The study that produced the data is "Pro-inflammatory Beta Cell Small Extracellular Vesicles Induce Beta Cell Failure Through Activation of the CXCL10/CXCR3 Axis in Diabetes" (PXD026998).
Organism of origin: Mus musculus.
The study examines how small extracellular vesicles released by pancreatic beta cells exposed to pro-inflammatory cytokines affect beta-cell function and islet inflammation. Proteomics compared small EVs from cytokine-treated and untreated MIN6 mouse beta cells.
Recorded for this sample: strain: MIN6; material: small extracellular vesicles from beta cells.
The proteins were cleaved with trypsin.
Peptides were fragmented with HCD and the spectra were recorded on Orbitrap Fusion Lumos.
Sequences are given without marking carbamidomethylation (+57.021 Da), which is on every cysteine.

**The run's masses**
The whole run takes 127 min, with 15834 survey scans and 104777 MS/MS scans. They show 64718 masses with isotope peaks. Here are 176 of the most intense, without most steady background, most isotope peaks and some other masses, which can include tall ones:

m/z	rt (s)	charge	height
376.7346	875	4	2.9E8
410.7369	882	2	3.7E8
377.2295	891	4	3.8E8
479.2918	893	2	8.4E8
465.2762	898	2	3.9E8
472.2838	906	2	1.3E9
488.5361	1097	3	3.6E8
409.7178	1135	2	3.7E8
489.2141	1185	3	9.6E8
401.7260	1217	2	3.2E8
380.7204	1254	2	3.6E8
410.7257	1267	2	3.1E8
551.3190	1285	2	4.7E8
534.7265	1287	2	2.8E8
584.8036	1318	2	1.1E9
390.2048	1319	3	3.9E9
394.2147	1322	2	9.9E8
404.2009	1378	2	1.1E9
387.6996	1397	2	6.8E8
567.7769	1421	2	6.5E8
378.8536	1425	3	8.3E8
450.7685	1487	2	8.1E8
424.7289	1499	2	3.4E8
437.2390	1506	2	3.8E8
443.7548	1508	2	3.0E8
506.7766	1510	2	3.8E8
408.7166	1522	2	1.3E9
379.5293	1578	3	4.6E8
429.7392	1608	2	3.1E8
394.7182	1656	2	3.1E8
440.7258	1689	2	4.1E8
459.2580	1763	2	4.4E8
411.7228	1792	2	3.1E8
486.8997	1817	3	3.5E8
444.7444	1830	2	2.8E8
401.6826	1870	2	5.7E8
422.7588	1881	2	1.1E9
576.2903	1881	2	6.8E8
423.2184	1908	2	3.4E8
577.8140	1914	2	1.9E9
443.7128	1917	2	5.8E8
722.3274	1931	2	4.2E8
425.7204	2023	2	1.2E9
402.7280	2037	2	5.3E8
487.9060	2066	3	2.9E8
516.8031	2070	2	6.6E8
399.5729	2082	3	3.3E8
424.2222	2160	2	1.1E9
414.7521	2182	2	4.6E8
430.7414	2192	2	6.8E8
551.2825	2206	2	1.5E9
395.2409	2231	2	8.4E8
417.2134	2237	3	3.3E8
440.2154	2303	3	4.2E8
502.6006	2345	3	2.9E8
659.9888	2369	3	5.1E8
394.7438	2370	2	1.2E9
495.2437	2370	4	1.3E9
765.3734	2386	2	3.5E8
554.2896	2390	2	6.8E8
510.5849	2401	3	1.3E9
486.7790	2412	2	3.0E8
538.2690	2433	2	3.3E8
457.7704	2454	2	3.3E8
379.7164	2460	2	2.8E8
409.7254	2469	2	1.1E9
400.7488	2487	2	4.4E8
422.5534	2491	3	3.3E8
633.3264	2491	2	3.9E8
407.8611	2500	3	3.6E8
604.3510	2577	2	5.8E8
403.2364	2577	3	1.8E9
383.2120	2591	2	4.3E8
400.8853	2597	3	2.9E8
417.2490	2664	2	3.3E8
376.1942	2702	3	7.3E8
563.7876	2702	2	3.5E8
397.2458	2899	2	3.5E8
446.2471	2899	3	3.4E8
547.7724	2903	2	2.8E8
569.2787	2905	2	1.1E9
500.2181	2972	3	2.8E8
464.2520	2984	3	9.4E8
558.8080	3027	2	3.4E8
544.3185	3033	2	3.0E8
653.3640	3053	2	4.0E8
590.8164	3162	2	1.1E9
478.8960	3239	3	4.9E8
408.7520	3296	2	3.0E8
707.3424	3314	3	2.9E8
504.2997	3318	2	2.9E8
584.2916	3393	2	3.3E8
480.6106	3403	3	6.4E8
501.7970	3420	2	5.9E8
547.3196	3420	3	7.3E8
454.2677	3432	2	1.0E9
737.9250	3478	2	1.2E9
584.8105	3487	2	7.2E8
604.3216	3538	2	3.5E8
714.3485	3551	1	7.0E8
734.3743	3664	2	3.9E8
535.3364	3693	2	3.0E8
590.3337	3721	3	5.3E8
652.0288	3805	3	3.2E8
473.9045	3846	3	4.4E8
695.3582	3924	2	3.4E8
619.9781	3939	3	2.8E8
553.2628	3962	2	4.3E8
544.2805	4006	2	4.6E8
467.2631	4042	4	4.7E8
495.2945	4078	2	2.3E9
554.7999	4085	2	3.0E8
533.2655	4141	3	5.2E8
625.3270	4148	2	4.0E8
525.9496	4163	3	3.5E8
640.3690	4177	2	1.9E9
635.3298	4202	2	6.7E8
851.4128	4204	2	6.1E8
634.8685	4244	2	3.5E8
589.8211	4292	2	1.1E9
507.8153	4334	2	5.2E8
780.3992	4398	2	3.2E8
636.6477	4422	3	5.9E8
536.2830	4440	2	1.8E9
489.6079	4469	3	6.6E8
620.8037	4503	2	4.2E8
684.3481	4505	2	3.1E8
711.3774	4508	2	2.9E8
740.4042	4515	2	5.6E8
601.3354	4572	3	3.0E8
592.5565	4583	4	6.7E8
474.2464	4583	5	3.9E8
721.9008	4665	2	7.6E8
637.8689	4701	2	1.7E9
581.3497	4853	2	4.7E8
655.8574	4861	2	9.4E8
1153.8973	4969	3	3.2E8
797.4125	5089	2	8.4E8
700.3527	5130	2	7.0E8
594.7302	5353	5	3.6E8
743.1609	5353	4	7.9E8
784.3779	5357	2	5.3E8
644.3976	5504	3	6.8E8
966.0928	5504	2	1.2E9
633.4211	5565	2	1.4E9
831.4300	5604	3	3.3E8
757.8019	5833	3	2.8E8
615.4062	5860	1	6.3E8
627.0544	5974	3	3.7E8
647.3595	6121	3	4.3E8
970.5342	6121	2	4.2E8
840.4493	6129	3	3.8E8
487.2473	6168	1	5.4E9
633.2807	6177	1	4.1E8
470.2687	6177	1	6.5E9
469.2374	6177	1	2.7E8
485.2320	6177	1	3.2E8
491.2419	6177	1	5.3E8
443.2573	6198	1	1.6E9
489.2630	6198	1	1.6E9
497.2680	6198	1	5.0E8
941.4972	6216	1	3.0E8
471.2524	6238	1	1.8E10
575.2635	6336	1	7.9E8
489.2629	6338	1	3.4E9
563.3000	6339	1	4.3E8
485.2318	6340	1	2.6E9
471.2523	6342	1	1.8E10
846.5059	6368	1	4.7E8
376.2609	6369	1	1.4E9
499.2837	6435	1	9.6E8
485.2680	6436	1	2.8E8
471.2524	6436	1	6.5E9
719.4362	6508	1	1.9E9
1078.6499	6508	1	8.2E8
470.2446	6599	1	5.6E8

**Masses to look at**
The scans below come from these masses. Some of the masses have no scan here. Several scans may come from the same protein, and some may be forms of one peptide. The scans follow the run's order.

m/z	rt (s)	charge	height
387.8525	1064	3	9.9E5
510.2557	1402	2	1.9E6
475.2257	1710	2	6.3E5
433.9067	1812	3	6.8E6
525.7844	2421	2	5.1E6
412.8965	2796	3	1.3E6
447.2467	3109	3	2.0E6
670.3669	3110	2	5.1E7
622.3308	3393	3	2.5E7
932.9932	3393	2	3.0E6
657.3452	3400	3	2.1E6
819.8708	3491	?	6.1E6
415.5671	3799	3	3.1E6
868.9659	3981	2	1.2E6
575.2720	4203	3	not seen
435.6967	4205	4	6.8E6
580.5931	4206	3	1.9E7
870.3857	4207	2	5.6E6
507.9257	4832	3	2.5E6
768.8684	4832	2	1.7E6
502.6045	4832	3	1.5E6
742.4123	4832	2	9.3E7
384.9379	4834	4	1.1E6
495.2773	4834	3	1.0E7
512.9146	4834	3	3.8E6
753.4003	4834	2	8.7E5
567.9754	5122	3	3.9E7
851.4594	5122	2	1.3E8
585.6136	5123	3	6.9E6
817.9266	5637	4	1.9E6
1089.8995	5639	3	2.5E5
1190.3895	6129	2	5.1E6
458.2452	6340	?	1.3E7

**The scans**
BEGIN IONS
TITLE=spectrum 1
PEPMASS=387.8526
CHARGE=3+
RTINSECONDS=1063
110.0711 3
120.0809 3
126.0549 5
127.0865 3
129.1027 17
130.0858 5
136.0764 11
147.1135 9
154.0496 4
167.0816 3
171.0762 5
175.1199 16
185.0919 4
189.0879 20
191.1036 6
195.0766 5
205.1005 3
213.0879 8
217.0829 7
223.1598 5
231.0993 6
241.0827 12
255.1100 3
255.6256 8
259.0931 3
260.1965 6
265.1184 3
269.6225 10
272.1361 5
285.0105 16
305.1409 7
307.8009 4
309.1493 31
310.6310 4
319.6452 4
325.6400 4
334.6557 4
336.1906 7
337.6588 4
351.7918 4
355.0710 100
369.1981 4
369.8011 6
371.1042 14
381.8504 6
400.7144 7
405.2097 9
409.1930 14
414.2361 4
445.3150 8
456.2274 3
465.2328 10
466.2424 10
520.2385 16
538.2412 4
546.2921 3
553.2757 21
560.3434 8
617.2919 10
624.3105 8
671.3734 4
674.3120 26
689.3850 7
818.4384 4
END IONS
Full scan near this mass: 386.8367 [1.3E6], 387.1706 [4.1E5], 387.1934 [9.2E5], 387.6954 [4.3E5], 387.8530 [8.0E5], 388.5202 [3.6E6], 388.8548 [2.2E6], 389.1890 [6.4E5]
Labelled peaks:
| m/z | ion |
|---|---|
| 175.1199 | y_1 |
| 466.2424 | y_4 |
| 553.2757 | y_5 |
| 624.3105 | y_6 |
| 272.1361 | b_2 |
| 409.1930 | b_3 |
| 205.1005 | b_3++ |
| 538.2412 | b_4 |
| 269.6225 | b_4++ |
| 305.1409 | b_5++ |
| 255.1100 | b_2-NH3 |
| 381.8504 | precursor-H2O+++ |
| 110.0711 | immonium H |
| 120.0809 | immonium F |
Best hit: DRHEASGFSR
ID confidence: secure
From: Splicing factor 45 (Rbm17, Q8JZX4)
Further peaks fit a co-eluting peptide: VGPDTER [z=2] - y_3 405.2097, y_4 520.2385, y_5 617.2919, y_6 674.3120

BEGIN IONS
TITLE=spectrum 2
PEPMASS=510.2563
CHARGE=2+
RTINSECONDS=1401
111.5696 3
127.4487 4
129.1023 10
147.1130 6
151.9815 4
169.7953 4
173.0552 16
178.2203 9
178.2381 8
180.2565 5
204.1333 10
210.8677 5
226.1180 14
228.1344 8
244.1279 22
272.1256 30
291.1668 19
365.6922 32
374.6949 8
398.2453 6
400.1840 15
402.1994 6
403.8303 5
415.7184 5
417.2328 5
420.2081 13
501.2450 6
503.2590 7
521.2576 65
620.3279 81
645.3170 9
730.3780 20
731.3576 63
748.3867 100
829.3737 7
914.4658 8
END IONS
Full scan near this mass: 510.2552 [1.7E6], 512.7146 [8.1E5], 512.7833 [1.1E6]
Labelled peaks:
| m/z | ion |
|---|---|
| 147.1130 | y_1 |
| 204.1333 | y_2 |
| 291.1668 | y_3 |
| 420.2081 | y_4 |
| 521.2576 | y_5 |
| 620.3279 | y_6 |
| 748.3867 | y_7 |
| 374.6949 | y_7++ |
| 173.0552 | b_2 |
| 272.1256 | b_3 |
| 400.1840 | b_4 |
| 129.1023 | y_1-H2O |
| 402.1994 | y_4-H2O |
| 730.3780 | y_7-H2O |
| 731.3576 | y_7-NH3 |
| 365.6922 | y_7-H2O++ |
| 415.7184 | y_8-NH3++ |
| 244.1279 | a_3 |
| 501.2450 | precursor-H2O++ |
| 228.1344 | int. VQ |
Best hit: DGVQVTESGK
ID confidence: secure
From: Peroxidasin homolog (Pxdn, Q3UQ28)

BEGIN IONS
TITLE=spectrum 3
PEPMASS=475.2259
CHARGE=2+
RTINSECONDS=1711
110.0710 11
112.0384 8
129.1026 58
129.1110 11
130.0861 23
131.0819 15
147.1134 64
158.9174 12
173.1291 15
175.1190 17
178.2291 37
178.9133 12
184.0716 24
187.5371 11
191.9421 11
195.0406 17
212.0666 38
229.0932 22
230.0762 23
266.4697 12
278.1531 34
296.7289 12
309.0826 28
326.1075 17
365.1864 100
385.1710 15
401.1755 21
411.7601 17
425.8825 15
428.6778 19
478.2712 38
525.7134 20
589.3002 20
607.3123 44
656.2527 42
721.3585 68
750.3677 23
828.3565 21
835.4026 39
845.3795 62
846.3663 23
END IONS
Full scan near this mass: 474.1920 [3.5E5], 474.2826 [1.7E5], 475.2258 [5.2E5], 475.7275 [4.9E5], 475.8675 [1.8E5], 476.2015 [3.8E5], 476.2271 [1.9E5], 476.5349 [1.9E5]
Labelled peaks:
| m/z | ion |
|---|---|
| 147.1134 | y_1 |
| 278.1531 | y_2 |
| 365.1864 | y_3 |
| 478.2712 | y_4 |
| 607.3123 | y_5 |
| 721.3585 | y_6 |
| 835.4026 | y_7 |
| 229.0932 | b_2 |
| 129.1026 | y_1-H2O |
| 130.0861 | y_1-NH3 |
| 589.3002 | y_5-H2O |
| 212.0666 | b_2-NH3 |
| 326.1075 | b_3-NH3 |
Best hit: NNNELSMK
ID confidence: secure
From: Peroxidasin homolog (Pxdn, Q3UQ28)

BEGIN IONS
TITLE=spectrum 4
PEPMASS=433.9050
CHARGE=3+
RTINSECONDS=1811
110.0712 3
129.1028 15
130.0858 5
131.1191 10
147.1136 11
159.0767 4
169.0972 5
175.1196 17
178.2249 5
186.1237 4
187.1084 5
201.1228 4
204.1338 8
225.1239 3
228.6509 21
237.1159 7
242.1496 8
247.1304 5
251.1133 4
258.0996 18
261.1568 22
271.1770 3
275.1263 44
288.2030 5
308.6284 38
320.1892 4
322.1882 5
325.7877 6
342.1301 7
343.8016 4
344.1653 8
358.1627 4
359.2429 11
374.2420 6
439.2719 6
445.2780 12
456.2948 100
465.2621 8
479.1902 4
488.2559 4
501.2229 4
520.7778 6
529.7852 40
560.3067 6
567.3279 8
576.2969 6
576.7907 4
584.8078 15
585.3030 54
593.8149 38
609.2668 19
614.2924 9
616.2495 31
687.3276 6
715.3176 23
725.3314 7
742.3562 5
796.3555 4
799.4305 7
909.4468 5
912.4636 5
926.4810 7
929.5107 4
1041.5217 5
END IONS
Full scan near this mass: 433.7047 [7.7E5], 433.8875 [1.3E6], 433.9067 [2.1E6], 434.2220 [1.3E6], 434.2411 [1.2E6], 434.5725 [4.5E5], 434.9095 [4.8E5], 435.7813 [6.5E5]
Labelled peaks:
| m/z | ion |
|---|---|
| 147.1136 | y_1 |
| 204.1338 | y_2 |
| 261.1568 | y_3 |
| 374.2420 | y_4 |
| 445.2780 | y_5 |
| 560.3067 | y_6 |
| 929.5107 | y_9 |
| 465.2621 | y_9++ |
| 529.7852 | y_10++ |
| 593.8149 | y_11++ |
| 242.1496 | b_2 |
| 926.4810 | b_8 |
| 129.1028 | y_1-H2O |
| 130.0858 | y_1-NH3 |
| 186.1237 | y_2-H2O |
| 187.1084 | y_2-NH3 |
| 520.7778 | y_10-H2O++ |
| 584.8078 | y_11-H2O++ |
| 585.3030 | y_11-NH3++ |
| 225.1239 | b_2-NH3 |
| 909.4468 | b_8-NH3 |
Best hit: IQENVRN[Deamidated]AIGGK
ID confidence: probable

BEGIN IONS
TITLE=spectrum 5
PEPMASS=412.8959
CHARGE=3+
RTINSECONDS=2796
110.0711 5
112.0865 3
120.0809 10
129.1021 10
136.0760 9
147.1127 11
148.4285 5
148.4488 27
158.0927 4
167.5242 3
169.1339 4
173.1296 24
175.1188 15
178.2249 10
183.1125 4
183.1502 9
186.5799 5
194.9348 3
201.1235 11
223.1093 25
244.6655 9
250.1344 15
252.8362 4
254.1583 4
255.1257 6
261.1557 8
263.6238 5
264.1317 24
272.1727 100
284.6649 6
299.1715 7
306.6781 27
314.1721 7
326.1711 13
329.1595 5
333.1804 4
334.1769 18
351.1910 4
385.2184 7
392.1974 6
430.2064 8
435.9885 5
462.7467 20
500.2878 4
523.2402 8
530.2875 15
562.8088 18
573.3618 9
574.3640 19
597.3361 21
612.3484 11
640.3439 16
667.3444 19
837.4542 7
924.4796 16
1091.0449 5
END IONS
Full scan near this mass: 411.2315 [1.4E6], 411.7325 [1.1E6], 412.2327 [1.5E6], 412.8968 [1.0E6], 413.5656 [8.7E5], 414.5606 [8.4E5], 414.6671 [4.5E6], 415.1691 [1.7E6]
Labelled peaks:
| m/z | ion |
|---|---|
| 175.1188 | y_1 |
| 272.1727 | y_2 |
| 500.2878 | y_4 |
| 597.3361 | y_5 |
| 299.1715 | y_5++ |
| 329.1595 | b_3 |
| 430.2064 | b_4 |
| 264.1317 | b_5++ |
| 640.3439 | b_6 |
| 158.0927 | y_1-NH3 |
| 255.1257 | b_5-H2O++ |
| 612.3484 | a_6 |
| 326.1711 | int. PID |
| 112.0865 | immonium R-NH3 |
Best hit: GDRTPLPIDPR
ID confidence: secure
From: Peroxidasin homolog (Pxdn, Q3UQ28)

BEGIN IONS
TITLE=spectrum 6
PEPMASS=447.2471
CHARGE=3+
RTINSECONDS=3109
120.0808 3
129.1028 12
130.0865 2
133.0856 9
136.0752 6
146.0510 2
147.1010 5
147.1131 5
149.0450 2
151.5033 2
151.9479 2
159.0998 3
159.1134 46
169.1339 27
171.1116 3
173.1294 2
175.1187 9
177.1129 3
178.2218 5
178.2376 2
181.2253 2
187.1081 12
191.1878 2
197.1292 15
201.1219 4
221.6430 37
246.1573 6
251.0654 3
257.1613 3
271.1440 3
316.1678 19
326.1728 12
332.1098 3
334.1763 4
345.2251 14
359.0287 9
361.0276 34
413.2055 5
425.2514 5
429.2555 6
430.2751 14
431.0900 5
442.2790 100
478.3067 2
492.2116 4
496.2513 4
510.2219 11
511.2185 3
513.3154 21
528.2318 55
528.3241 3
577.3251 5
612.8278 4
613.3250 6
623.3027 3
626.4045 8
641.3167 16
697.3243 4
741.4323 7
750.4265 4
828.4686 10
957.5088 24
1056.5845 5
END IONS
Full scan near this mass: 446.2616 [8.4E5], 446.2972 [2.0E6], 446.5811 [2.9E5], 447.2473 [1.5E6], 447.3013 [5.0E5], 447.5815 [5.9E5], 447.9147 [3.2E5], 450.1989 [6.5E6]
Labelled peaks:
| m/z | ion |
|---|---|
| 175.1187 | y_1 |
| 246.1573 | y_2 |
| 345.2251 | y_3 |
| 442.2790 | y_4 |
| 221.6430 | y_4++ |
| 513.3154 | y_5 |
| 257.1613 | y_5++ |
| 626.4045 | y_6 |
| 741.4323 | y_7 |
| 828.4686 | y_8 |
| 957.5088 | y_9 |
| 1056.5845 | y_10 |
| 577.3251 | y_11++ |
| 187.1081 | b_2 |
| 425.2514 | y_4-NH3 |
| 159.1134 | a_2 |
| 169.1339 | int. VP-CO |
| 171.1116 | int. VA |
| 197.1292 | int. VP |
| 326.1728 | int. PVE |
| 332.1098 | int. ESD |
| 413.2055 | int. PVES |
| 528.2318 | int. PVESD |
| 641.3167 | int. PVESDI |
Best hit: SVPVESDIAPVAR
ID confidence: secure

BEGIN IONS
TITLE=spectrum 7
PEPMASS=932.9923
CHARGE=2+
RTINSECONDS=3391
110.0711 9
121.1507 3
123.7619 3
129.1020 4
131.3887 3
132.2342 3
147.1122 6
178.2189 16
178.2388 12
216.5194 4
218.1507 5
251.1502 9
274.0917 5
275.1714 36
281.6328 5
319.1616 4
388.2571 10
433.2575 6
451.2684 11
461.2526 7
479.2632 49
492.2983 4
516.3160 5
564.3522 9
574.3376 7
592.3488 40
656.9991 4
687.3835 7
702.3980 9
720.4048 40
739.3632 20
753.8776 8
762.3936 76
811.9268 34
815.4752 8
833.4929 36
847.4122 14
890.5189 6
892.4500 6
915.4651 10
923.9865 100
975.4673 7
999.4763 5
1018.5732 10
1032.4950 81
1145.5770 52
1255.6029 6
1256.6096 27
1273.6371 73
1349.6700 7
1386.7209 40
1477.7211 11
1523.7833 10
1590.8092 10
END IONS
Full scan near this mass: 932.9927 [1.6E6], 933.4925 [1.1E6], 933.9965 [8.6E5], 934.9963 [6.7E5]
Labelled peaks:
| m/z | ion |
|---|---|
| 147.1122 | y_1 |
| 218.1507 | y_2 |
| 275.1714 | y_3 |
| 388.2571 | y_4 |
| 516.3160 | y_5 |
| 687.3835 | y_7 |
| 847.4122 | y_8 |
| 975.4673 | y_9 |
| 1032.4950 | y_10 |
| 1145.5770 | y_11 |
| 1273.6371 | y_12 |
| 1386.7209 | y_13 |
| 1523.7833 | y_14 |
| 762.3936 | y_14++ |
| 811.9268 | y_15++ |
| 479.2632 | b_4 |
| 592.3488 | b_5 |
| 720.4048 | b_6 |
| 833.4929 | b_7 |
| 890.5189 | b_8 |
| 1018.5732 | b_9 |
| 1349.6700 | b_12 |
| 1477.7211 | b_13 |
| 739.3632 | b_13++ |
| 1590.8092 | b_14 |
| 129.1020 | y_1-H2O |
| 1256.6096 | y_12-NH3 |
| 753.8776 | y_14-NH3++ |
| 461.2526 | b_4-H2O |
| 574.3376 | b_5-H2O |
| 702.3980 | b_6-H2O |
| 815.4752 | b_7-H2O |
| 451.2684 | a_4 |
| 564.3522 | a_5 |
| 923.9865 | precursor-H2O++ |
| 251.1502 | int. HI |
| 492.2983 | int. HIQI |
| 110.0711 | immonium H |
Best hit: EIVHIQIGQCGNQIGAK
ID confidence: secure

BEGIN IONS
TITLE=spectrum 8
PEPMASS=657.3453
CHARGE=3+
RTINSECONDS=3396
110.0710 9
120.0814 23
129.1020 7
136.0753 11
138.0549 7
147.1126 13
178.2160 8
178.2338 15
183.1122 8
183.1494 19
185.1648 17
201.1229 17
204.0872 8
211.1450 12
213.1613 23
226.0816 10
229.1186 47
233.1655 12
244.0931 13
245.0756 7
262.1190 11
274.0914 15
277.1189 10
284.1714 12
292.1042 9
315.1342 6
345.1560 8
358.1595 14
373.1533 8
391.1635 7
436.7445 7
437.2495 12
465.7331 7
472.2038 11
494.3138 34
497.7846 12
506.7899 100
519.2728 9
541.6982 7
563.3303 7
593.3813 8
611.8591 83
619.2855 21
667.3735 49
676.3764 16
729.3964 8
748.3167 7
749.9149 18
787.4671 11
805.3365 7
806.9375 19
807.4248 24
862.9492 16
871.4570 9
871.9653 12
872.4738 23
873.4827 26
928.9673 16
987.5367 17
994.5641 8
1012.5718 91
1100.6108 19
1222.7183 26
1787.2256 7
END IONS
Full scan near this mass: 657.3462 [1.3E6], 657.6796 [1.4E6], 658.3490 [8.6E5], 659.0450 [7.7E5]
Labelled peaks:
| m/z | ion |
|---|---|
| 147.1126 | y_1 |
| 284.1714 | y_2 |
| 494.3138 | y_4 |
| 593.3813 | y_5 |
| 787.4671 | y_7 |
| 1012.5718 | y_9 |
| 506.7899 | y_9++ |
| 563.3303 | y_10++ |
| 1222.7183 | y_11 |
| 611.8591 | y_11++ |
| 676.3764 | y_12++ |
| 749.9149 | y_13++ |
| 806.9375 | y_14++ |
| 871.4570 | y_15++ |
| 928.9673 | y_16++ |
| 229.1186 | b_2 |
| 358.1595 | b_3 |
| 472.2038 | b_4 |
| 748.3167 | b_6 |
| 129.1020 | y_1-H2O |
| 667.3735 | y_12-H2O++ |
| 862.9492 | y_15-NH3++ |
| 201.1229 | a_2 |
| 183.1494 | int. PI-CO |
| 211.1450 | int. PI |
| 226.0816 | int. EN-H2O |
| 244.0931 | int. EN |
| 245.0756 | int. DE |
| 262.1190 | int. NF |
| 277.1189 | int. FE |
| 373.1533 | int. ENF-H2O |
| 391.1635 | int. ENF |
| 519.2728 | int. PQGHV |
| 110.0710 | immonium H |
| 120.0814 | immonium F |
| 871.9653 | y_15++ M+1 |
| 872.4738 | y_15++ M+2 |
Best hit: LDENFEPIPQGHVPLHK
ID confidence: secure
From: Peroxidasin homolog (Pxdn, Q3UQ28)

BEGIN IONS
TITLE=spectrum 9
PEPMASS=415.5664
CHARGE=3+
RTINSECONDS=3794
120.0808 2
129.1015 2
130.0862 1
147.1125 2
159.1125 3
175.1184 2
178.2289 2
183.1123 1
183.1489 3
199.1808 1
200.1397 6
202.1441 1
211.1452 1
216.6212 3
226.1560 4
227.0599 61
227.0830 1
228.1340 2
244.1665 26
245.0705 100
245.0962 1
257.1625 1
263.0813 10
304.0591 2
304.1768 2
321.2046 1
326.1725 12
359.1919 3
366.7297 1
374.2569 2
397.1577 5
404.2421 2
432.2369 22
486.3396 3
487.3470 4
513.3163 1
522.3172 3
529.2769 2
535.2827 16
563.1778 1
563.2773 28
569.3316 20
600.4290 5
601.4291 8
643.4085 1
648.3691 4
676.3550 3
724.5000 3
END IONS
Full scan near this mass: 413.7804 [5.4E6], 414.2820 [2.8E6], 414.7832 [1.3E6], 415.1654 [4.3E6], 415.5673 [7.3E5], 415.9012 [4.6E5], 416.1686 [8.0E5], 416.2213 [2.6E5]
Labelled peaks:
| m/z | ion |
|---|---|
| 147.1125 | y_1 |
| 244.1665 | y_2 |
| 359.1919 | y_3 |
| 569.3316 | y_5 |
| 304.1768 | b_2 |
| 432.2369 | b_3 |
| 216.6212 | b_3++ |
| 563.2773 | b_4 |
| 676.3550 | b_5 |
| 129.1015 | y_1-H2O |
| 130.0862 | y_1-NH3 |
| 226.1560 | y_2-H2O |
| 404.2421 | a_3 |
| 535.2827 | a_4 |
| 648.3691 | a_5 |
| 326.1725 | int. PLD |
| 120.0808 | immonium F |
Best hit: RFQMIPLDPK
ID confidence: secure

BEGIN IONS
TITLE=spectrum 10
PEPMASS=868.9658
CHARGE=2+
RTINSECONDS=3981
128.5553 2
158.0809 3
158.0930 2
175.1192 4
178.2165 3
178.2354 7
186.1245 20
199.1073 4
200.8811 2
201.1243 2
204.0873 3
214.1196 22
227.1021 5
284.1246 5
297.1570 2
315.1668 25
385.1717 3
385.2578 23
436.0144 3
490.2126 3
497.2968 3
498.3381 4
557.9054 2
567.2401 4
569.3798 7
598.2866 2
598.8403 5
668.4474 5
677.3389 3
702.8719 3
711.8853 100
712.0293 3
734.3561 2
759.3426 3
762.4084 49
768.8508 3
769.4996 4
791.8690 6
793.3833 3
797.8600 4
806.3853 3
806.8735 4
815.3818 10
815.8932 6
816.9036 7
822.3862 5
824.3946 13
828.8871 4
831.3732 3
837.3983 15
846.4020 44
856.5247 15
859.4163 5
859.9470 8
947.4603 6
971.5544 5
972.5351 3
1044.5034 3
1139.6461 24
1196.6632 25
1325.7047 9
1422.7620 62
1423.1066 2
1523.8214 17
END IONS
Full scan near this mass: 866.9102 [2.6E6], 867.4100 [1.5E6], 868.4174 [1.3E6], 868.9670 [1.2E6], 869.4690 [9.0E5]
Labelled peaks: -
Best hit: not identified

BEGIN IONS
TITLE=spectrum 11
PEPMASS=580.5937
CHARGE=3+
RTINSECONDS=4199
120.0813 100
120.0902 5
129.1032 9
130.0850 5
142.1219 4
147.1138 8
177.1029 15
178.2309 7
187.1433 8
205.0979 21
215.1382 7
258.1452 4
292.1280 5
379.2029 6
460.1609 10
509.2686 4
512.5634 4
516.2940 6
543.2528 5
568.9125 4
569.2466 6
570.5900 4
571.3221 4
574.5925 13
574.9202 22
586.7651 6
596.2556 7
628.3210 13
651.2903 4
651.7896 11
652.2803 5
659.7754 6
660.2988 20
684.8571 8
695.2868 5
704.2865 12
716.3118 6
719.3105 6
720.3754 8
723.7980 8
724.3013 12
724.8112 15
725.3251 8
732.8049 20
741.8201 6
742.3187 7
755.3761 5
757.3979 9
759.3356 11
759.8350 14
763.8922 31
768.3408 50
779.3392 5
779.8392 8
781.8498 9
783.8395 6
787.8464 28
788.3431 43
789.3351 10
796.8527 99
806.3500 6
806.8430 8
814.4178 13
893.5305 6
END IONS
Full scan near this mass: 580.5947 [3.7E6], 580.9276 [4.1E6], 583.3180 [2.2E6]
Labelled peaks:
| m/z | ion |
|---|---|
| 147.1138 | y_1 |
| 509.2686 | y_4 |
| 543.2528 | y_9++ |
| 586.7651 | y_10++ |
| 660.2988 | y_11++ |
| 724.8112 | y_12++ |
| 768.3408 | y_13++ |
| 512.5634 | y_13+++ |
| 796.8527 | y_14++ |
| 205.0979 | b_2 |
| 292.1280 | b_3 |
| 129.1032 | y_1-H2O |
| 130.0850 | y_1-NH3 |
| 258.1452 | y_2-NH3 |
| 651.2903 | y_11-H2O++ |
| 651.7896 | y_11-NH3++ |
| 716.3118 | y_12-NH3++ |
| 759.3356 | y_13-H2O++ |
| 759.8350 | y_13-NH3++ |
| 787.8464 | y_14-H2O++ |
| 788.3431 | y_14-NH3++ |
| 177.1029 | a_2 |
| 574.5925 | precursor-H2O+++ |
| 574.9202 | precursor-NH3+++ |
| 120.0813 | immonium F |
Best hit: FGSEFSPELQASFQK + a calcium ion in place of two protons (+37.947 Da) (site open)
ID confidence: probable

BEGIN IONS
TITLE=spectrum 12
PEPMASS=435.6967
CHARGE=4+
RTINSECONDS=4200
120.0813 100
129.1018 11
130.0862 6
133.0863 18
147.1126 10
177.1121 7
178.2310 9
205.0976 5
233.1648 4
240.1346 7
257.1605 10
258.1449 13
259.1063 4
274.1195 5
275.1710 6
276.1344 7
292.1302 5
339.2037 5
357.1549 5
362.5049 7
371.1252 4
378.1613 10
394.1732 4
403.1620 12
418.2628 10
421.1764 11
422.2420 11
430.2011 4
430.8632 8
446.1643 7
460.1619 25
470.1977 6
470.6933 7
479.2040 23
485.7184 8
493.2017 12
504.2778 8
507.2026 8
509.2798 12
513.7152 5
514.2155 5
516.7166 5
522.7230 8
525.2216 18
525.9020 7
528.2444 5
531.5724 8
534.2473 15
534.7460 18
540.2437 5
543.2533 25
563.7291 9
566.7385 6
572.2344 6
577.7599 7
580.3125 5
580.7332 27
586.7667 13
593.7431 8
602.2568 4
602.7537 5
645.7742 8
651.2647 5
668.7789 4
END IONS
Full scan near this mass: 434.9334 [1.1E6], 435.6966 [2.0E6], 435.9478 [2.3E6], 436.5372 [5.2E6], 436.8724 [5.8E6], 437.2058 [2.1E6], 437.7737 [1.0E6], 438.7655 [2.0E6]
The same neutral mass as scan 11, at another charge and at about the same time. Recurring here: that scan's b_2, b_3, y_1, y_4, y_9++ and y_10++.
Labelled peaks:
| m/z | ion |
|---|---|
| 147.1126 | y_1 |
| 275.1710 | y_2 |
| 422.2420 | y_3 |
| 509.2798 | y_4 |
| 580.3125 | y_5 |
| 543.2533 | y_9++ |
| 586.7667 | y_10++ |
| 205.0976 | b_2 |
| 292.1302 | b_3 |
| 421.1764 | b_4 |
| 129.1018 | y_1-H2O |
| 130.0862 | y_1-NH3 |
| 257.1605 | y_2-H2O |
| 258.1449 | y_2-NH3 |
| 485.7184 | y_8-H2O++ |
| 534.2473 | y_9-H2O++ |
| 534.7460 | y_9-NH3++ |
| 577.7599 | y_10-H2O++ |
| 274.1195 | b_3-H2O |
| 403.1620 | b_4-H2O |
| 276.1344 | int. FQ |
| 120.0813 | immonium F |
Best hit: FGSEFSPELQASFQK plus a calcium ion in place of two protons (+37.947 Da), site not determined
ID confidence: probable

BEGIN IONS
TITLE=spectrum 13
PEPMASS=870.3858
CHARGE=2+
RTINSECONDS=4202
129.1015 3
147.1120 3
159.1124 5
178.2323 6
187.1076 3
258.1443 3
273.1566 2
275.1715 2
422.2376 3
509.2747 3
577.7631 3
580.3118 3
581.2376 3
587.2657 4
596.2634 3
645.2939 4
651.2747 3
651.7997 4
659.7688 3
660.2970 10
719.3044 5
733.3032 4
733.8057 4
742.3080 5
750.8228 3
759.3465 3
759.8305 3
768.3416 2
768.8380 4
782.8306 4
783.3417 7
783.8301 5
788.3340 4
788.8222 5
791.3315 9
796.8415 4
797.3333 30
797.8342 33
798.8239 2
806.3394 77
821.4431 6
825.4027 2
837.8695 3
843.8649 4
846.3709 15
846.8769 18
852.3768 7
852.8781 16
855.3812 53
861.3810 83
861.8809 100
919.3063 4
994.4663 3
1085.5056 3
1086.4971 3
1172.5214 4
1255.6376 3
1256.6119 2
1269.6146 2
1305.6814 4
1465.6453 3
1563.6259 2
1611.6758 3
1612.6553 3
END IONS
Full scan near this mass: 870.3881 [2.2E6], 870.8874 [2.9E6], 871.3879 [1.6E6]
The same neutral mass as scan 12, in a different charge state and at about the same time. Recurring here: that scan's y_1, y_2, y_3, y_4 and y_5.
Labelled peaks:
| m/z | ion |
|---|---|
| 147.1120 | y_1 |
| 275.1715 | y_2 |
| 422.2376 | y_3 |
| 509.2747 | y_4 |
| 580.3118 | y_5 |
| 821.4431 | y_7 |
| 1085.5056 | y_9 |
| 1172.5214 | y_10 |
| 660.2970 | y_11++ |
| 768.3416 | y_13++ |
| 796.8415 | y_14++ |
| 919.3063 | b_8 |
| 129.1015 | y_1-H2O |
| 258.1443 | y_2-NH3 |
| 577.7631 | y_10-H2O++ |
| 651.7997 | y_11-NH3++ |
| 759.3465 | y_13-H2O++ |
| 759.8305 | y_13-NH3++ |
| 788.3340 | y_14-NH3++ |
| 861.3810 | precursor-H2O++ |
| 861.8809 | precursor-NH3++ |
| 768.8380 | y_13++ M+1 |
Best hit: FGSEFSPELQASFQK and a calcium ion in place of two protons (+37.947 Da), position not fixed by the fragments
ID confidence: favoured

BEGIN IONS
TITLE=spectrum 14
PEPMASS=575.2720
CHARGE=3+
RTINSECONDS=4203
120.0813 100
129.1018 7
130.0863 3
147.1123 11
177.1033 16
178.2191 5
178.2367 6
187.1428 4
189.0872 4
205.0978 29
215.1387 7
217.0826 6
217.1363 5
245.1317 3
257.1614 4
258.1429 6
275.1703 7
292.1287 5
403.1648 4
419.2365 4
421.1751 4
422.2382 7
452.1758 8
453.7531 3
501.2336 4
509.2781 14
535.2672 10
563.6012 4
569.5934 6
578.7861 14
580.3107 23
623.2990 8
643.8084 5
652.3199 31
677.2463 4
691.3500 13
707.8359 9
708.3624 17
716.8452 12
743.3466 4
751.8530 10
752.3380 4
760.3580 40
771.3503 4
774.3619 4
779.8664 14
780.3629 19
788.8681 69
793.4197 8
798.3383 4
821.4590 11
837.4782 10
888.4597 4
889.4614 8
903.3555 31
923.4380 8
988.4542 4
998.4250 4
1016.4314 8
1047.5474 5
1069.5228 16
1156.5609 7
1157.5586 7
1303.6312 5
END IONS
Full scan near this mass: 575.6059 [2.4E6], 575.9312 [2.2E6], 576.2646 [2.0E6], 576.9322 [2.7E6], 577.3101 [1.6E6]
Against scan 12, this peptide measures about 15.96 Da lighter. Recurring here: scan 12's b_2, b_3, b_4, y_1, y_2, y_3, y_4 and y_5. Moved by the same mass, divided by the ion's charge: that scan's y_9++ to 535.2672, y_10++ to 578.7861.
Labelled peaks:
| m/z | ion |
|---|---|
| 147.1123 | y_1 |
| 275.1703 | y_2 |
| 422.2382 | y_3 |
| 509.2781 | y_4 |
| 580.3107 | y_5 |
| 708.3624 | y_6 |
| 821.4590 | y_7 |
| 1069.5228 | y_9 |
| 535.2672 | y_9++ |
| 1156.5609 | y_10 |
| 578.7861 | y_10++ |
| 1303.6312 | y_11 |
| 652.3199 | y_11++ |
| 716.8452 | y_12++ |
| 760.3580 | y_13++ |
| 788.8681 | y_14++ |
| 205.0978 | b_2 |
| 292.1287 | b_3 |
| 421.1751 | b_4 |
| 752.3380 | b_7 |
| 903.3555 | b_8 |
| 1016.4314 | b_9 |
| 129.1018 | y_1-H2O |
| 130.0863 | y_1-NH3 |
| 257.1614 | y_2-H2O |
| 258.1429 | y_2-NH3 |
| 691.3500 | y_6-NH3 |
| 643.8084 | y_11-NH3++ |
| 707.8359 | y_12-H2O++ |
| 751.8530 | y_13-NH3++ |
| 779.8664 | y_14-H2O++ |
| 780.3629 | y_14-NH3++ |
| 403.1648 | b_4-H2O |
| 998.4250 | b_9-H2O |
| 177.1033 | a_2 |
| 569.5934 | precursor-NH3+++ |
| 189.0872 | int. SE-CO |
| 217.0826 | int. SE |
| 120.0813 | immonium F |
| 1157.5586 | y_10 M+1 |
Best hit: FGSEFSPELQASFQK with a sodium ion in place of a proton (+21.982 Da) (unlocalised)
ID confidence: probable

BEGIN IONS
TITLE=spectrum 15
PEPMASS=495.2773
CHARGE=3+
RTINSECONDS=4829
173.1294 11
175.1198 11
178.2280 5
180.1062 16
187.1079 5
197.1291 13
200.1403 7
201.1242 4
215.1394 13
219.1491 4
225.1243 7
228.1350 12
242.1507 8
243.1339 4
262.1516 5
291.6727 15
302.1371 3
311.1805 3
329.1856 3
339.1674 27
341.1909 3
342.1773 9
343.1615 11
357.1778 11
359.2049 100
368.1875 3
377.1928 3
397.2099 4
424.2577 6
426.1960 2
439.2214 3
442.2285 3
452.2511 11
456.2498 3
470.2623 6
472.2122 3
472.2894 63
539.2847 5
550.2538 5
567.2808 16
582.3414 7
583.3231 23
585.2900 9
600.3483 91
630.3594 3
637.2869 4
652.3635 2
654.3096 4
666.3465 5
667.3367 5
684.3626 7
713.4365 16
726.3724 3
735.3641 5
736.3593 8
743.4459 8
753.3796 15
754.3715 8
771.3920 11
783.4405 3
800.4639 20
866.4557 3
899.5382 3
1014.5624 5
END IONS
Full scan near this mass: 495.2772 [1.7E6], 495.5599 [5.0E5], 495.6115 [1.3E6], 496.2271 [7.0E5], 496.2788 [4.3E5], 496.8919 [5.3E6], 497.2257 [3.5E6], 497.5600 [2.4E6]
Labelled peaks:
| m/z | ion |
|---|---|
| 175.1198 | y_1 |
| 262.1516 | y_2 |
| 359.2049 | y_3 |
| 180.1062 | y_3++ |
| 472.2894 | y_4 |
| 600.3483 | y_5 |
| 713.4365 | y_6 |
| 800.4639 | y_7 |
| 899.5382 | y_8 |
| 1014.5624 | y_9 |
| 243.1339 | b_2 |
| 357.1778 | b_3 |
| 470.2623 | b_4 |
| 585.2900 | b_5 |
| 684.3626 | b_6 |
| 771.3920 | b_7 |
| 341.1909 | y_3-H2O |
| 342.1773 | y_3-NH3 |
| 228.1350 | y_4-NH3++ |
| 582.3414 | y_5-H2O |
| 583.3231 | y_5-NH3 |
| 291.6727 | y_5-H2O++ |
| 783.4405 | y_7-NH3 |
| 225.1243 | b_2-H2O |
| 339.1674 | b_3-H2O |
| 452.2511 | b_4-H2O |
| 567.2808 | b_5-H2O |
| 666.3465 | b_6-H2O |
| 667.3367 | b_6-NH3 |
| 753.3796 | b_7-H2O |
| 754.3715 | b_7-NH3 |
| 215.1394 | a_2 |
| 329.1856 | a_3 |
| 173.1294 | int. SI-CO |
| 187.1079 | int. VS |
| 201.1242 | int. SI |
| 242.1507 | int. IQ |
| 302.1371 | int. DVS |
| 343.1615 | int. NLD |
| 442.2285 | int. NLDV |
| 456.2498 | int. LNLD |
Best hit: ELNLDVSIQLPSR
ID confidence: secure

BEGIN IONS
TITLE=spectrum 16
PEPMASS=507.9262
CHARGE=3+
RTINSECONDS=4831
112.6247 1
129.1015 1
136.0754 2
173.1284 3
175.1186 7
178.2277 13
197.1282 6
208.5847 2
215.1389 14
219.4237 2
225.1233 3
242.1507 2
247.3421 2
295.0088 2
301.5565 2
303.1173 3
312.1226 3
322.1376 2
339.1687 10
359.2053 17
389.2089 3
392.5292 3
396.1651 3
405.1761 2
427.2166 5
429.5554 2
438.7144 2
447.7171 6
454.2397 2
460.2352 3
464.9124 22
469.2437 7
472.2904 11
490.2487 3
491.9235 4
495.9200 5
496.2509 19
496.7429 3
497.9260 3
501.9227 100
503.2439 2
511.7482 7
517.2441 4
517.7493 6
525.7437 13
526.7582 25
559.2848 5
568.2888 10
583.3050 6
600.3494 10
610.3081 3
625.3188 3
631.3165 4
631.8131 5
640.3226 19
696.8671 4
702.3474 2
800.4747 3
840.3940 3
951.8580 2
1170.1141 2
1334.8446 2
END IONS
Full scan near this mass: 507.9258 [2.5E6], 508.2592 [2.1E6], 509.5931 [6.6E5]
Compared with scan 15, this peptide measures about 37.95 Da heavier. The peaks in common include that scan's y_1, y_3, y_4 and y_5.
Labelled peaks:
| m/z | ion |
|---|---|
| 175.1186 | y_1 |
| 359.2053 | y_3 |
| 472.2904 | y_4 |
| 600.3494 | y_5 |
| 526.7582 | y_9++ |
| 583.3050 | y_10++ |
| 640.3226 | y_11++ |
| 427.2166 | y_11+++ |
| 696.8671 | y_12++ |
| 464.9124 | y_12+++ |
| 517.7493 | y_9-H2O++ |
| 631.3165 | y_11-H2O++ |
| 631.8131 | y_11-NH3++ |
| 225.1233 | b_2-H2O |
| 339.1687 | b_3-H2O |
| 215.1389 | a_2 |
| 501.9227 | precursor-H2O+++ |
| 242.1507 | int. IQ |
Best hit: ELNLDVSIQLPSR, carrying a calcium ion in place of two protons (+37.947 Da) at an undetermined site
ID confidence: probable

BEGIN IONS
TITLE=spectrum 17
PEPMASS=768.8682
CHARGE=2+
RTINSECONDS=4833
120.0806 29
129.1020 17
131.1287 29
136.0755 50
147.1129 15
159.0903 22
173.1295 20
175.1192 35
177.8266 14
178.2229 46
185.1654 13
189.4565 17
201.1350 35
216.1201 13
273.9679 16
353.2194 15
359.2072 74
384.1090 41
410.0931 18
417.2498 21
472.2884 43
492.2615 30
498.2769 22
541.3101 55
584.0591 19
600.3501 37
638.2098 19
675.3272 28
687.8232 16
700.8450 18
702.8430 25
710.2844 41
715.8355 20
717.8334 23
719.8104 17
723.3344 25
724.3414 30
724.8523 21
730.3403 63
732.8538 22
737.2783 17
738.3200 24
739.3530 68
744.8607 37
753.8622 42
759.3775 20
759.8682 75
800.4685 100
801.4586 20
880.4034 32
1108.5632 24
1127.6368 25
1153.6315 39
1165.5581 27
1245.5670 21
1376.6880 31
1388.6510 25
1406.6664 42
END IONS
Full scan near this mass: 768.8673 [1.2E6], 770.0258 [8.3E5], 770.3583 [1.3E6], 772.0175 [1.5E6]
Against scan 15, the neutral mass is about 52.91 Da heavier. Recurring here: that scan's y_1, y_3, y_4, y_5 and y_7. Shifted by that mass: that scan's b_3 to 410.0931, b_5 to 638.2098, b_6 to 737.2783.
Labelled peaks:
| m/z | ion |
|---|---|
| 175.1192 | y_1 |
| 359.2072 | y_3 |
| 472.2884 | y_4 |
| 600.3501 | y_5 |
| 800.4685 | y_7 |
| 1127.6368 | y_10 |
| 410.0931 | b_3 |
| 638.2098 | b_5 |
| 737.2783 | b_6 |
| 759.8682 | precursor-H2O++ |
Best hit: ELNLDVSIQLPSR with an iron(III) ion in place of three protons (+52.911 Da); the site is not settled
ID confidence: probable

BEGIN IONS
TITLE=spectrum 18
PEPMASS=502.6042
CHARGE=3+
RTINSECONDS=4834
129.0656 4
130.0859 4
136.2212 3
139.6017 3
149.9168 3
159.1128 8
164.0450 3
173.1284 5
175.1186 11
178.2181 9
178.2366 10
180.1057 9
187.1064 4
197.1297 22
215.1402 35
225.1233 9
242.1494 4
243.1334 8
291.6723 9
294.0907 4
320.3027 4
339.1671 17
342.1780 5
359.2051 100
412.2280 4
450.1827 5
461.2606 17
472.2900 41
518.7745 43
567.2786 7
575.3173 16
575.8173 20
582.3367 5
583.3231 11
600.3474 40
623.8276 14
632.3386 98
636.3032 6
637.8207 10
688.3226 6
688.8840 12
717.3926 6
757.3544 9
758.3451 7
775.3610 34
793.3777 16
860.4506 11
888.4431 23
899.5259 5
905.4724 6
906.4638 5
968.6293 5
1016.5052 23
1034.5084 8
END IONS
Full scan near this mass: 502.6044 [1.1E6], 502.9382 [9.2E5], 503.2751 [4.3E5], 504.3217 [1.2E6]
Against scan 15, the neutral mass is about 21.98 Da heavier. The peaks in common include scan 15's b_2, y_1, y_3, y_3++, y_4, y_5 and y_8. Moved by the same mass: scan 15's b_7 to 793.3777.
Labelled peaks:
| m/z | ion |
|---|---|
| 175.1186 | y_1 |
| 359.2051 | y_3 |
| 180.1057 | y_3++ |
| 472.2900 | y_4 |
| 600.3474 | y_5 |
| 899.5259 | y_8 |
| 518.7745 | y_9++ |
| 575.3173 | y_10++ |
| 632.3386 | y_11++ |
| 688.8840 | y_12++ |
| 243.1334 | b_2 |
| 793.3777 | b_7 |
| 906.4638 | b_8 |
| 1034.5084 | b_9 |
| 342.1780 | y_3-NH3 |
| 582.3367 | y_5-H2O |
| 583.3231 | y_5-NH3 |
| 291.6723 | y_5-H2O++ |
| 623.8276 | y_11-NH3++ |
| 225.1233 | b_2-H2O |
| 339.1671 | b_3-H2O |
| 688.3226 | b_6-H2O |
| 775.3610 | b_7-H2O |
| 888.4431 | b_8-H2O |
| 1016.5052 | b_9-H2O |
| 215.1402 | a_2 |
| 159.1128 | int. VS-CO |
| 187.1064 | int. VS |
| 242.1494 | int. IQ |
| 575.8173 | y_10++ M+1 |
Best hit: ELNLDVSIQLPSR plus a sodium ion in place of a proton (+21.982 Da), site not determined
ID confidence: probable

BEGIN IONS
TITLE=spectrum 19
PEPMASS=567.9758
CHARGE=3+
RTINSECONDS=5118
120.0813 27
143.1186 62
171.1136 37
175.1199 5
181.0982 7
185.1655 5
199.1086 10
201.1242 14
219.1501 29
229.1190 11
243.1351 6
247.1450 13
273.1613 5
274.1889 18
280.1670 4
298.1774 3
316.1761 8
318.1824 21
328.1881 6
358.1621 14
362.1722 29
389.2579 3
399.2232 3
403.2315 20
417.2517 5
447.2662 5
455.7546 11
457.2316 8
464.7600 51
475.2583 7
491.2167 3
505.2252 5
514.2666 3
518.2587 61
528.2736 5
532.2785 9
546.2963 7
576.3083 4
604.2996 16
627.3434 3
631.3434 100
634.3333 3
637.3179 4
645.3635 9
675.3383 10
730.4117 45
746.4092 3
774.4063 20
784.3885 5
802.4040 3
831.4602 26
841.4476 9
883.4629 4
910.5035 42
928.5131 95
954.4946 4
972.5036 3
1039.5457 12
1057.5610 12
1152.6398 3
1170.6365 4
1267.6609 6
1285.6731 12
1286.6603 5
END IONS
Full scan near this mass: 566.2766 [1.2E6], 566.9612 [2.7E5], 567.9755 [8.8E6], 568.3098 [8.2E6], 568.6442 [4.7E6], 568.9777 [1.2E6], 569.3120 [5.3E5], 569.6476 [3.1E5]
Labelled peaks:
| m/z | ion |
|---|---|
| 175.1199 | y_1 |
| 274.1889 | y_2 |
| 403.2315 | y_3 |
| 518.2587 | y_4 |
| 631.3434 | y_5 |
| 316.1761 | y_5++ |
| 730.4117 | y_6 |
| 831.4602 | y_7 |
| 928.5131 | y_8 |
| 464.7600 | y_8++ |
| 1057.5610 | y_9 |
| 1170.6365 | y_10 |
| 1285.6731 | y_11 |
| 171.1136 | b_2 |
| 318.1824 | b_3 |
| 417.2517 | b_4 |
| 532.2785 | b_5 |
| 645.3635 | b_6 |
| 774.4063 | b_7 |
| 972.5036 | b_9 |
| 910.5035 | y_8-H2O |
| 455.7546 | y_8-H2O++ |
| 1039.5457 | y_9-H2O |
| 1152.6398 | y_10-H2O |
| 1267.6609 | y_11-H2O |
| 634.3333 | y_11-H2O++ |
| 514.2666 | b_5-H2O |
| 954.4946 | b_9-H2O |
| 143.1186 | a_2 |
| 389.2579 | a_4 |
| 746.4092 | a_7 |
| 181.0982 | int. PT-H2O |
| 199.1086 | int. PT |
| 201.1242 | int. TV |
| 219.1501 | int. VF-CO |
| 229.1190 | int. DL |
| 243.1351 | int. LE |
| 247.1450 | int. VF |
| 280.1670 | int. PTV-H2O |
| 298.1774 | int. PTV |
| 328.1881 | int. VDL |
| 358.1621 | int. DLE |
| 362.1722 | int. FVD |
| 457.2316 | int. VDLE |
| 475.2583 | int. FVDL |
| 120.0813 | immonium F |
Best hit: AVFVDLEPTVIDEVR
ID confidence: secure
From: Tubulin alpha-1A chain (Tuba1a, P68369) (or a close relative)

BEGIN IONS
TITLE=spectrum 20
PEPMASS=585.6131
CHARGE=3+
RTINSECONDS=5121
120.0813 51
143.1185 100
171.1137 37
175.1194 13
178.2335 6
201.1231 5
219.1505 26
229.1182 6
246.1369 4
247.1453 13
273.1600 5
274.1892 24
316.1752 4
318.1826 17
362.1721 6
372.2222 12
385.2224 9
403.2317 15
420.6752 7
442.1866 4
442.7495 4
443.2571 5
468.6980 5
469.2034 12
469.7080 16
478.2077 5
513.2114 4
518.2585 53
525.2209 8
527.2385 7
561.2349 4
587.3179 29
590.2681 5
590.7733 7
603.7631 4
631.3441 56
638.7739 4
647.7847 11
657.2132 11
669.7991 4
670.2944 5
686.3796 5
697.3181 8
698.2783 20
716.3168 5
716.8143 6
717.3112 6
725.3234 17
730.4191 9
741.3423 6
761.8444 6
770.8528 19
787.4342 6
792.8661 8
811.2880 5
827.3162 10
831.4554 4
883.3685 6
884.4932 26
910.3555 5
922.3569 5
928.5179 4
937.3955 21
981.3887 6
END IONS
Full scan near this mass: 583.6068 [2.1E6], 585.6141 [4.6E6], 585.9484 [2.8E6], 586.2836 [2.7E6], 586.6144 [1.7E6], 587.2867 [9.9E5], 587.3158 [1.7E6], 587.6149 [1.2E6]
Compared with scan 19, the neutral mass is about 52.91 Da heavier. The peaks in common include scan 19's y_2, y_3, y_4, y_5, y_5++, y_6, y_7 and y_8. Shifted by that mass: scan 19's b_7 to 827.3162.
Labelled peaks:
| m/z | ion |
|---|---|
| 175.1194 | y_1 |
| 274.1892 | y_2 |
| 403.2317 | y_3 |
| 518.2585 | y_4 |
| 631.3441 | y_5 |
| 316.1752 | y_5++ |
| 730.4191 | y_6 |
| 831.4554 | y_7 |
| 928.5179 | y_8 |
| 669.7991 | y_11++ |
| 792.8661 | y_13++ |
| 171.1137 | b_2 |
| 318.1826 | b_3 |
| 827.3162 | b_7 |
| 385.2224 | y_3-H2O |
| 603.7631 | y_10-NH3++ |
| 143.1185 | a_2 |
| 201.1231 | int. TV |
| 219.1505 | int. VF-CO |
| 229.1182 | int. DL |
| 247.1453 | int. VF |
| 362.1721 | int. FVD |
| 120.0813 | immonium F |
| 670.2944 | y_11++ M+1 |
Best hit: AVFVDLEPTVIDEVR plus an iron(III) ion in place of three protons (+52.911 Da), site not determined
ID confidence: probable
From: Tubulin alpha-1A chain (Tuba1a, P68369) (or a close relative)

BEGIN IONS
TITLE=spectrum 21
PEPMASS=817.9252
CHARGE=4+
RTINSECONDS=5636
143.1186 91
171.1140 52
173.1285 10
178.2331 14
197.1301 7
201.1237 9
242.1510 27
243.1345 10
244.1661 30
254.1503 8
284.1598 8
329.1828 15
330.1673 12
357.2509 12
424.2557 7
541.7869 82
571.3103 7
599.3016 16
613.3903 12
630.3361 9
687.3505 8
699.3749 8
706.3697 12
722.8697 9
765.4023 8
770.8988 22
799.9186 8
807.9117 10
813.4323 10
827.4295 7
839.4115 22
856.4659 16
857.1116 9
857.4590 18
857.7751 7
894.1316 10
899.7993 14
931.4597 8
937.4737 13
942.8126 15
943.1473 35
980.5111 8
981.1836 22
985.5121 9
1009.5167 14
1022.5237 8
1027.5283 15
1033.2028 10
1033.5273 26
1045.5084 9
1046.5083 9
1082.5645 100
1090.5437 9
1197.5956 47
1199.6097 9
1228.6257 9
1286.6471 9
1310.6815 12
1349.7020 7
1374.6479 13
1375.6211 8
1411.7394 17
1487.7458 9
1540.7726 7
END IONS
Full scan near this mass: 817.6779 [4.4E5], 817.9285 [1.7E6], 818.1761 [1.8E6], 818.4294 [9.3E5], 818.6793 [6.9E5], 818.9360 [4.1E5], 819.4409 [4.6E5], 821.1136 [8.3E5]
Labelled peaks:
| m/z | ion |
|---|---|
| 244.1661 | y_2 |
| 357.2509 | y_3 |
| 856.4659 | y_7 |
| 985.5121 | y_8 |
| 1082.5645 | y_9 |
| 541.7869 | y_9++ |
| 1197.5956 | y_10 |
| 599.3016 | y_10++ |
| 1310.6815 | y_11 |
| 1411.7394 | y_12 |
| 706.3697 | y_12++ |
| 1540.7726 | y_13 |
| 770.8988 | y_13++ |
| 827.4295 | y_14++ |
| 1090.5437 | y_18++ |
| 1228.6257 | y_20++ |
| 857.1116 | y_21+++ |
| 899.7993 | y_22+++ |
| 942.8126 | y_23+++ |
| 980.5111 | y_24+++ |
| 1009.5167 | y_25+++ |
| 1033.2028 | y_26+++ |
| 171.1140 | b_2 |
| 242.1510 | b_3 |
| 329.1828 | b_4 |
| 571.3103 | b_6 |
| 699.3749 | b_7 |
| 807.9117 | b_14++ |
| 424.2557 | b_5-H2O |
| 1027.5283 | b_18-NH3++ |
| 143.1186 | a_2 |
| 173.1285 | int. SL-CO |
| 201.1237 | int. SL |
| 243.1345 | int. LE |
| 330.1673 | int. SLE |
| 943.1473 | y_23+++ M+1 |
Best hit: GLASLEQLYLHFNQIETLDPESFQHLPK selected as M+1
ID confidence: probable
From: Peroxidasin homolog (Pxdn, Q3UQ28)

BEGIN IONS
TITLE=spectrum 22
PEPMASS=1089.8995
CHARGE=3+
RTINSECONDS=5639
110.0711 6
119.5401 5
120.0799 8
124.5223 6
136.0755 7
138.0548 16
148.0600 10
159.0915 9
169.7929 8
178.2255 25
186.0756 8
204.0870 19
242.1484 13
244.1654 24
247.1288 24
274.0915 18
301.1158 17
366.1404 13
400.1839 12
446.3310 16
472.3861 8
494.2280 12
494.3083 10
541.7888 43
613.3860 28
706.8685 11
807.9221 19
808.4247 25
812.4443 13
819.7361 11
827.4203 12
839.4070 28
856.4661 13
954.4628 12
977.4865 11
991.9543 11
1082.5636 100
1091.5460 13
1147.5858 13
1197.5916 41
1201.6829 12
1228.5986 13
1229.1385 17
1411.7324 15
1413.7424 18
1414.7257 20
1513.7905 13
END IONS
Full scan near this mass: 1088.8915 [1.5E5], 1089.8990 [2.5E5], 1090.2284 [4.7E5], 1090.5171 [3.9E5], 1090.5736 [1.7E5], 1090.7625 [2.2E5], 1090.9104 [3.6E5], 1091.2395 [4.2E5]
Labelled peaks:
| m/z | ion |
|---|---|
| 244.1654 | y_2 |
| 494.3083 | y_4 |
| 856.4661 | y_7 |
| 1082.5636 | y_9 |
| 541.7888 | y_9++ |
| 1197.5916 | y_10 |
| 1411.7324 | y_12 |
| 827.4203 | y_14++ |
| 1228.5986 | y_20++ |
| 1513.7905 | y_25++ |
| 242.1484 | b_3 |
| 812.4443 | b_8 |
| 807.9221 | b_14++ |
| 110.0711 | immonium H |
| 120.0799 | immonium F |
| 136.0755 | immonium Y |
| 808.4247 | b_14++ M+1 |
Best hit: GLASLEQLYLHFNQIETLDPESFQHLPK
ID confidence: probable
From: Peroxidasin homolog (Pxdn, Q3UQ28)

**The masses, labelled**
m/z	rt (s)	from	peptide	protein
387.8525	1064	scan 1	DRHEASGFSR	Rbm17
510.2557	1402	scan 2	DGVQVTESGK	Pxdn
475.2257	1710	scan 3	NNNELSMK	Pxdn
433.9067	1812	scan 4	IQENVRN[Deamidated]AIGGK	-
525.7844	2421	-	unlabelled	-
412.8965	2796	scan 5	GDRTPLPIDPR	Pxdn
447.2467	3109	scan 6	SVPVESDIAPVAR	-
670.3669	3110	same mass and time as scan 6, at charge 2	SVPVESDIAPVAR	-
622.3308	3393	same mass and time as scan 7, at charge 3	EIVHIQIGQCGNQIGAK	-
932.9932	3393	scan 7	EIVHIQIGQCGNQIGAK	-
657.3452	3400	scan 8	LDENFEPIPQGHVPLHK	Pxdn
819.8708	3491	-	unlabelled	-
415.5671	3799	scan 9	RFQMIPLDPK	-
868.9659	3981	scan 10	unlabelled	-
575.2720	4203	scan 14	FGSEFSPELQASFQK + a sodium ion in place of a proton (+21.982 Da) (site open)	-
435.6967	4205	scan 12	FGSEFSPELQASFQK, carrying a calcium ion in place of two protons (+37.947 Da) at an undetermined site	-
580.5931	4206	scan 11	FGSEFSPELQASFQK + a calcium ion in place of two protons (+37.947 Da) (site open)	-
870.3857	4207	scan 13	FGSEFSPELQASFQK plus a calcium ion in place of two protons (+37.947 Da), site not determined (uncertain)	-
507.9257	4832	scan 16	ELNLDVSIQLPSR with a calcium ion in place of two protons (+37.947 Da) (unlocalised)	-
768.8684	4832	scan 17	ELNLDVSIQLPSR, carrying an iron(III) ion in place of three protons (+52.911 Da) at an undetermined site	-
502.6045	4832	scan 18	ELNLDVSIQLPSR with a sodium ion in place of a proton (+21.982 Da) (unlocalised)	-
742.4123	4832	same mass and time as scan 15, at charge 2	ELNLDVSIQLPSR	-
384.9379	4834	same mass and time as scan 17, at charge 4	ELNLDVSIQLPSR with an iron(III) ion in place of three protons (+52.911 Da) (unlocalised)	-
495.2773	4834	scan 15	ELNLDVSIQLPSR	-
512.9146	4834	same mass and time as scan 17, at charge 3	ELNLDVSIQLPSR + an iron(III) ion in place of three protons (+52.911 Da) (site open)	-
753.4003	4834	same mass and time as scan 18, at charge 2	ELNLDVSIQLPSR + a sodium ion in place of a proton (+21.982 Da) (site open)	-
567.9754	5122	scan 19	AVFVDLEPTVIDEVR	Tuba1a (or a close relative)
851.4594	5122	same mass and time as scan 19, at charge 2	AVFVDLEPTVIDEVR	Tuba1a (or a close relative)
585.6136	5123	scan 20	AVFVDLEPTVIDEVR + an iron(III) ion in place of three protons (+52.911 Da) (site open)	Tuba1a (or a close relative)
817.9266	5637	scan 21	GLASLEQLYLHFNQIETLDPESFQHLPK selected as M+1	Pxdn
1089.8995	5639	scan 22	GLASLEQLYLHFNQIETLDPESFQHLPK	Pxdn
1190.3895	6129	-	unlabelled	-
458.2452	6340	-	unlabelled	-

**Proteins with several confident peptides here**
- Scans 2, 3, 5, 8, 21 and 22: 5 peptides of Peroxidasin homolog (Pxdn, Q3UQ28). These scans cover residues 129-156, 279-286, 375-385, 558-567 and 1081-1097 of its 1475 residues.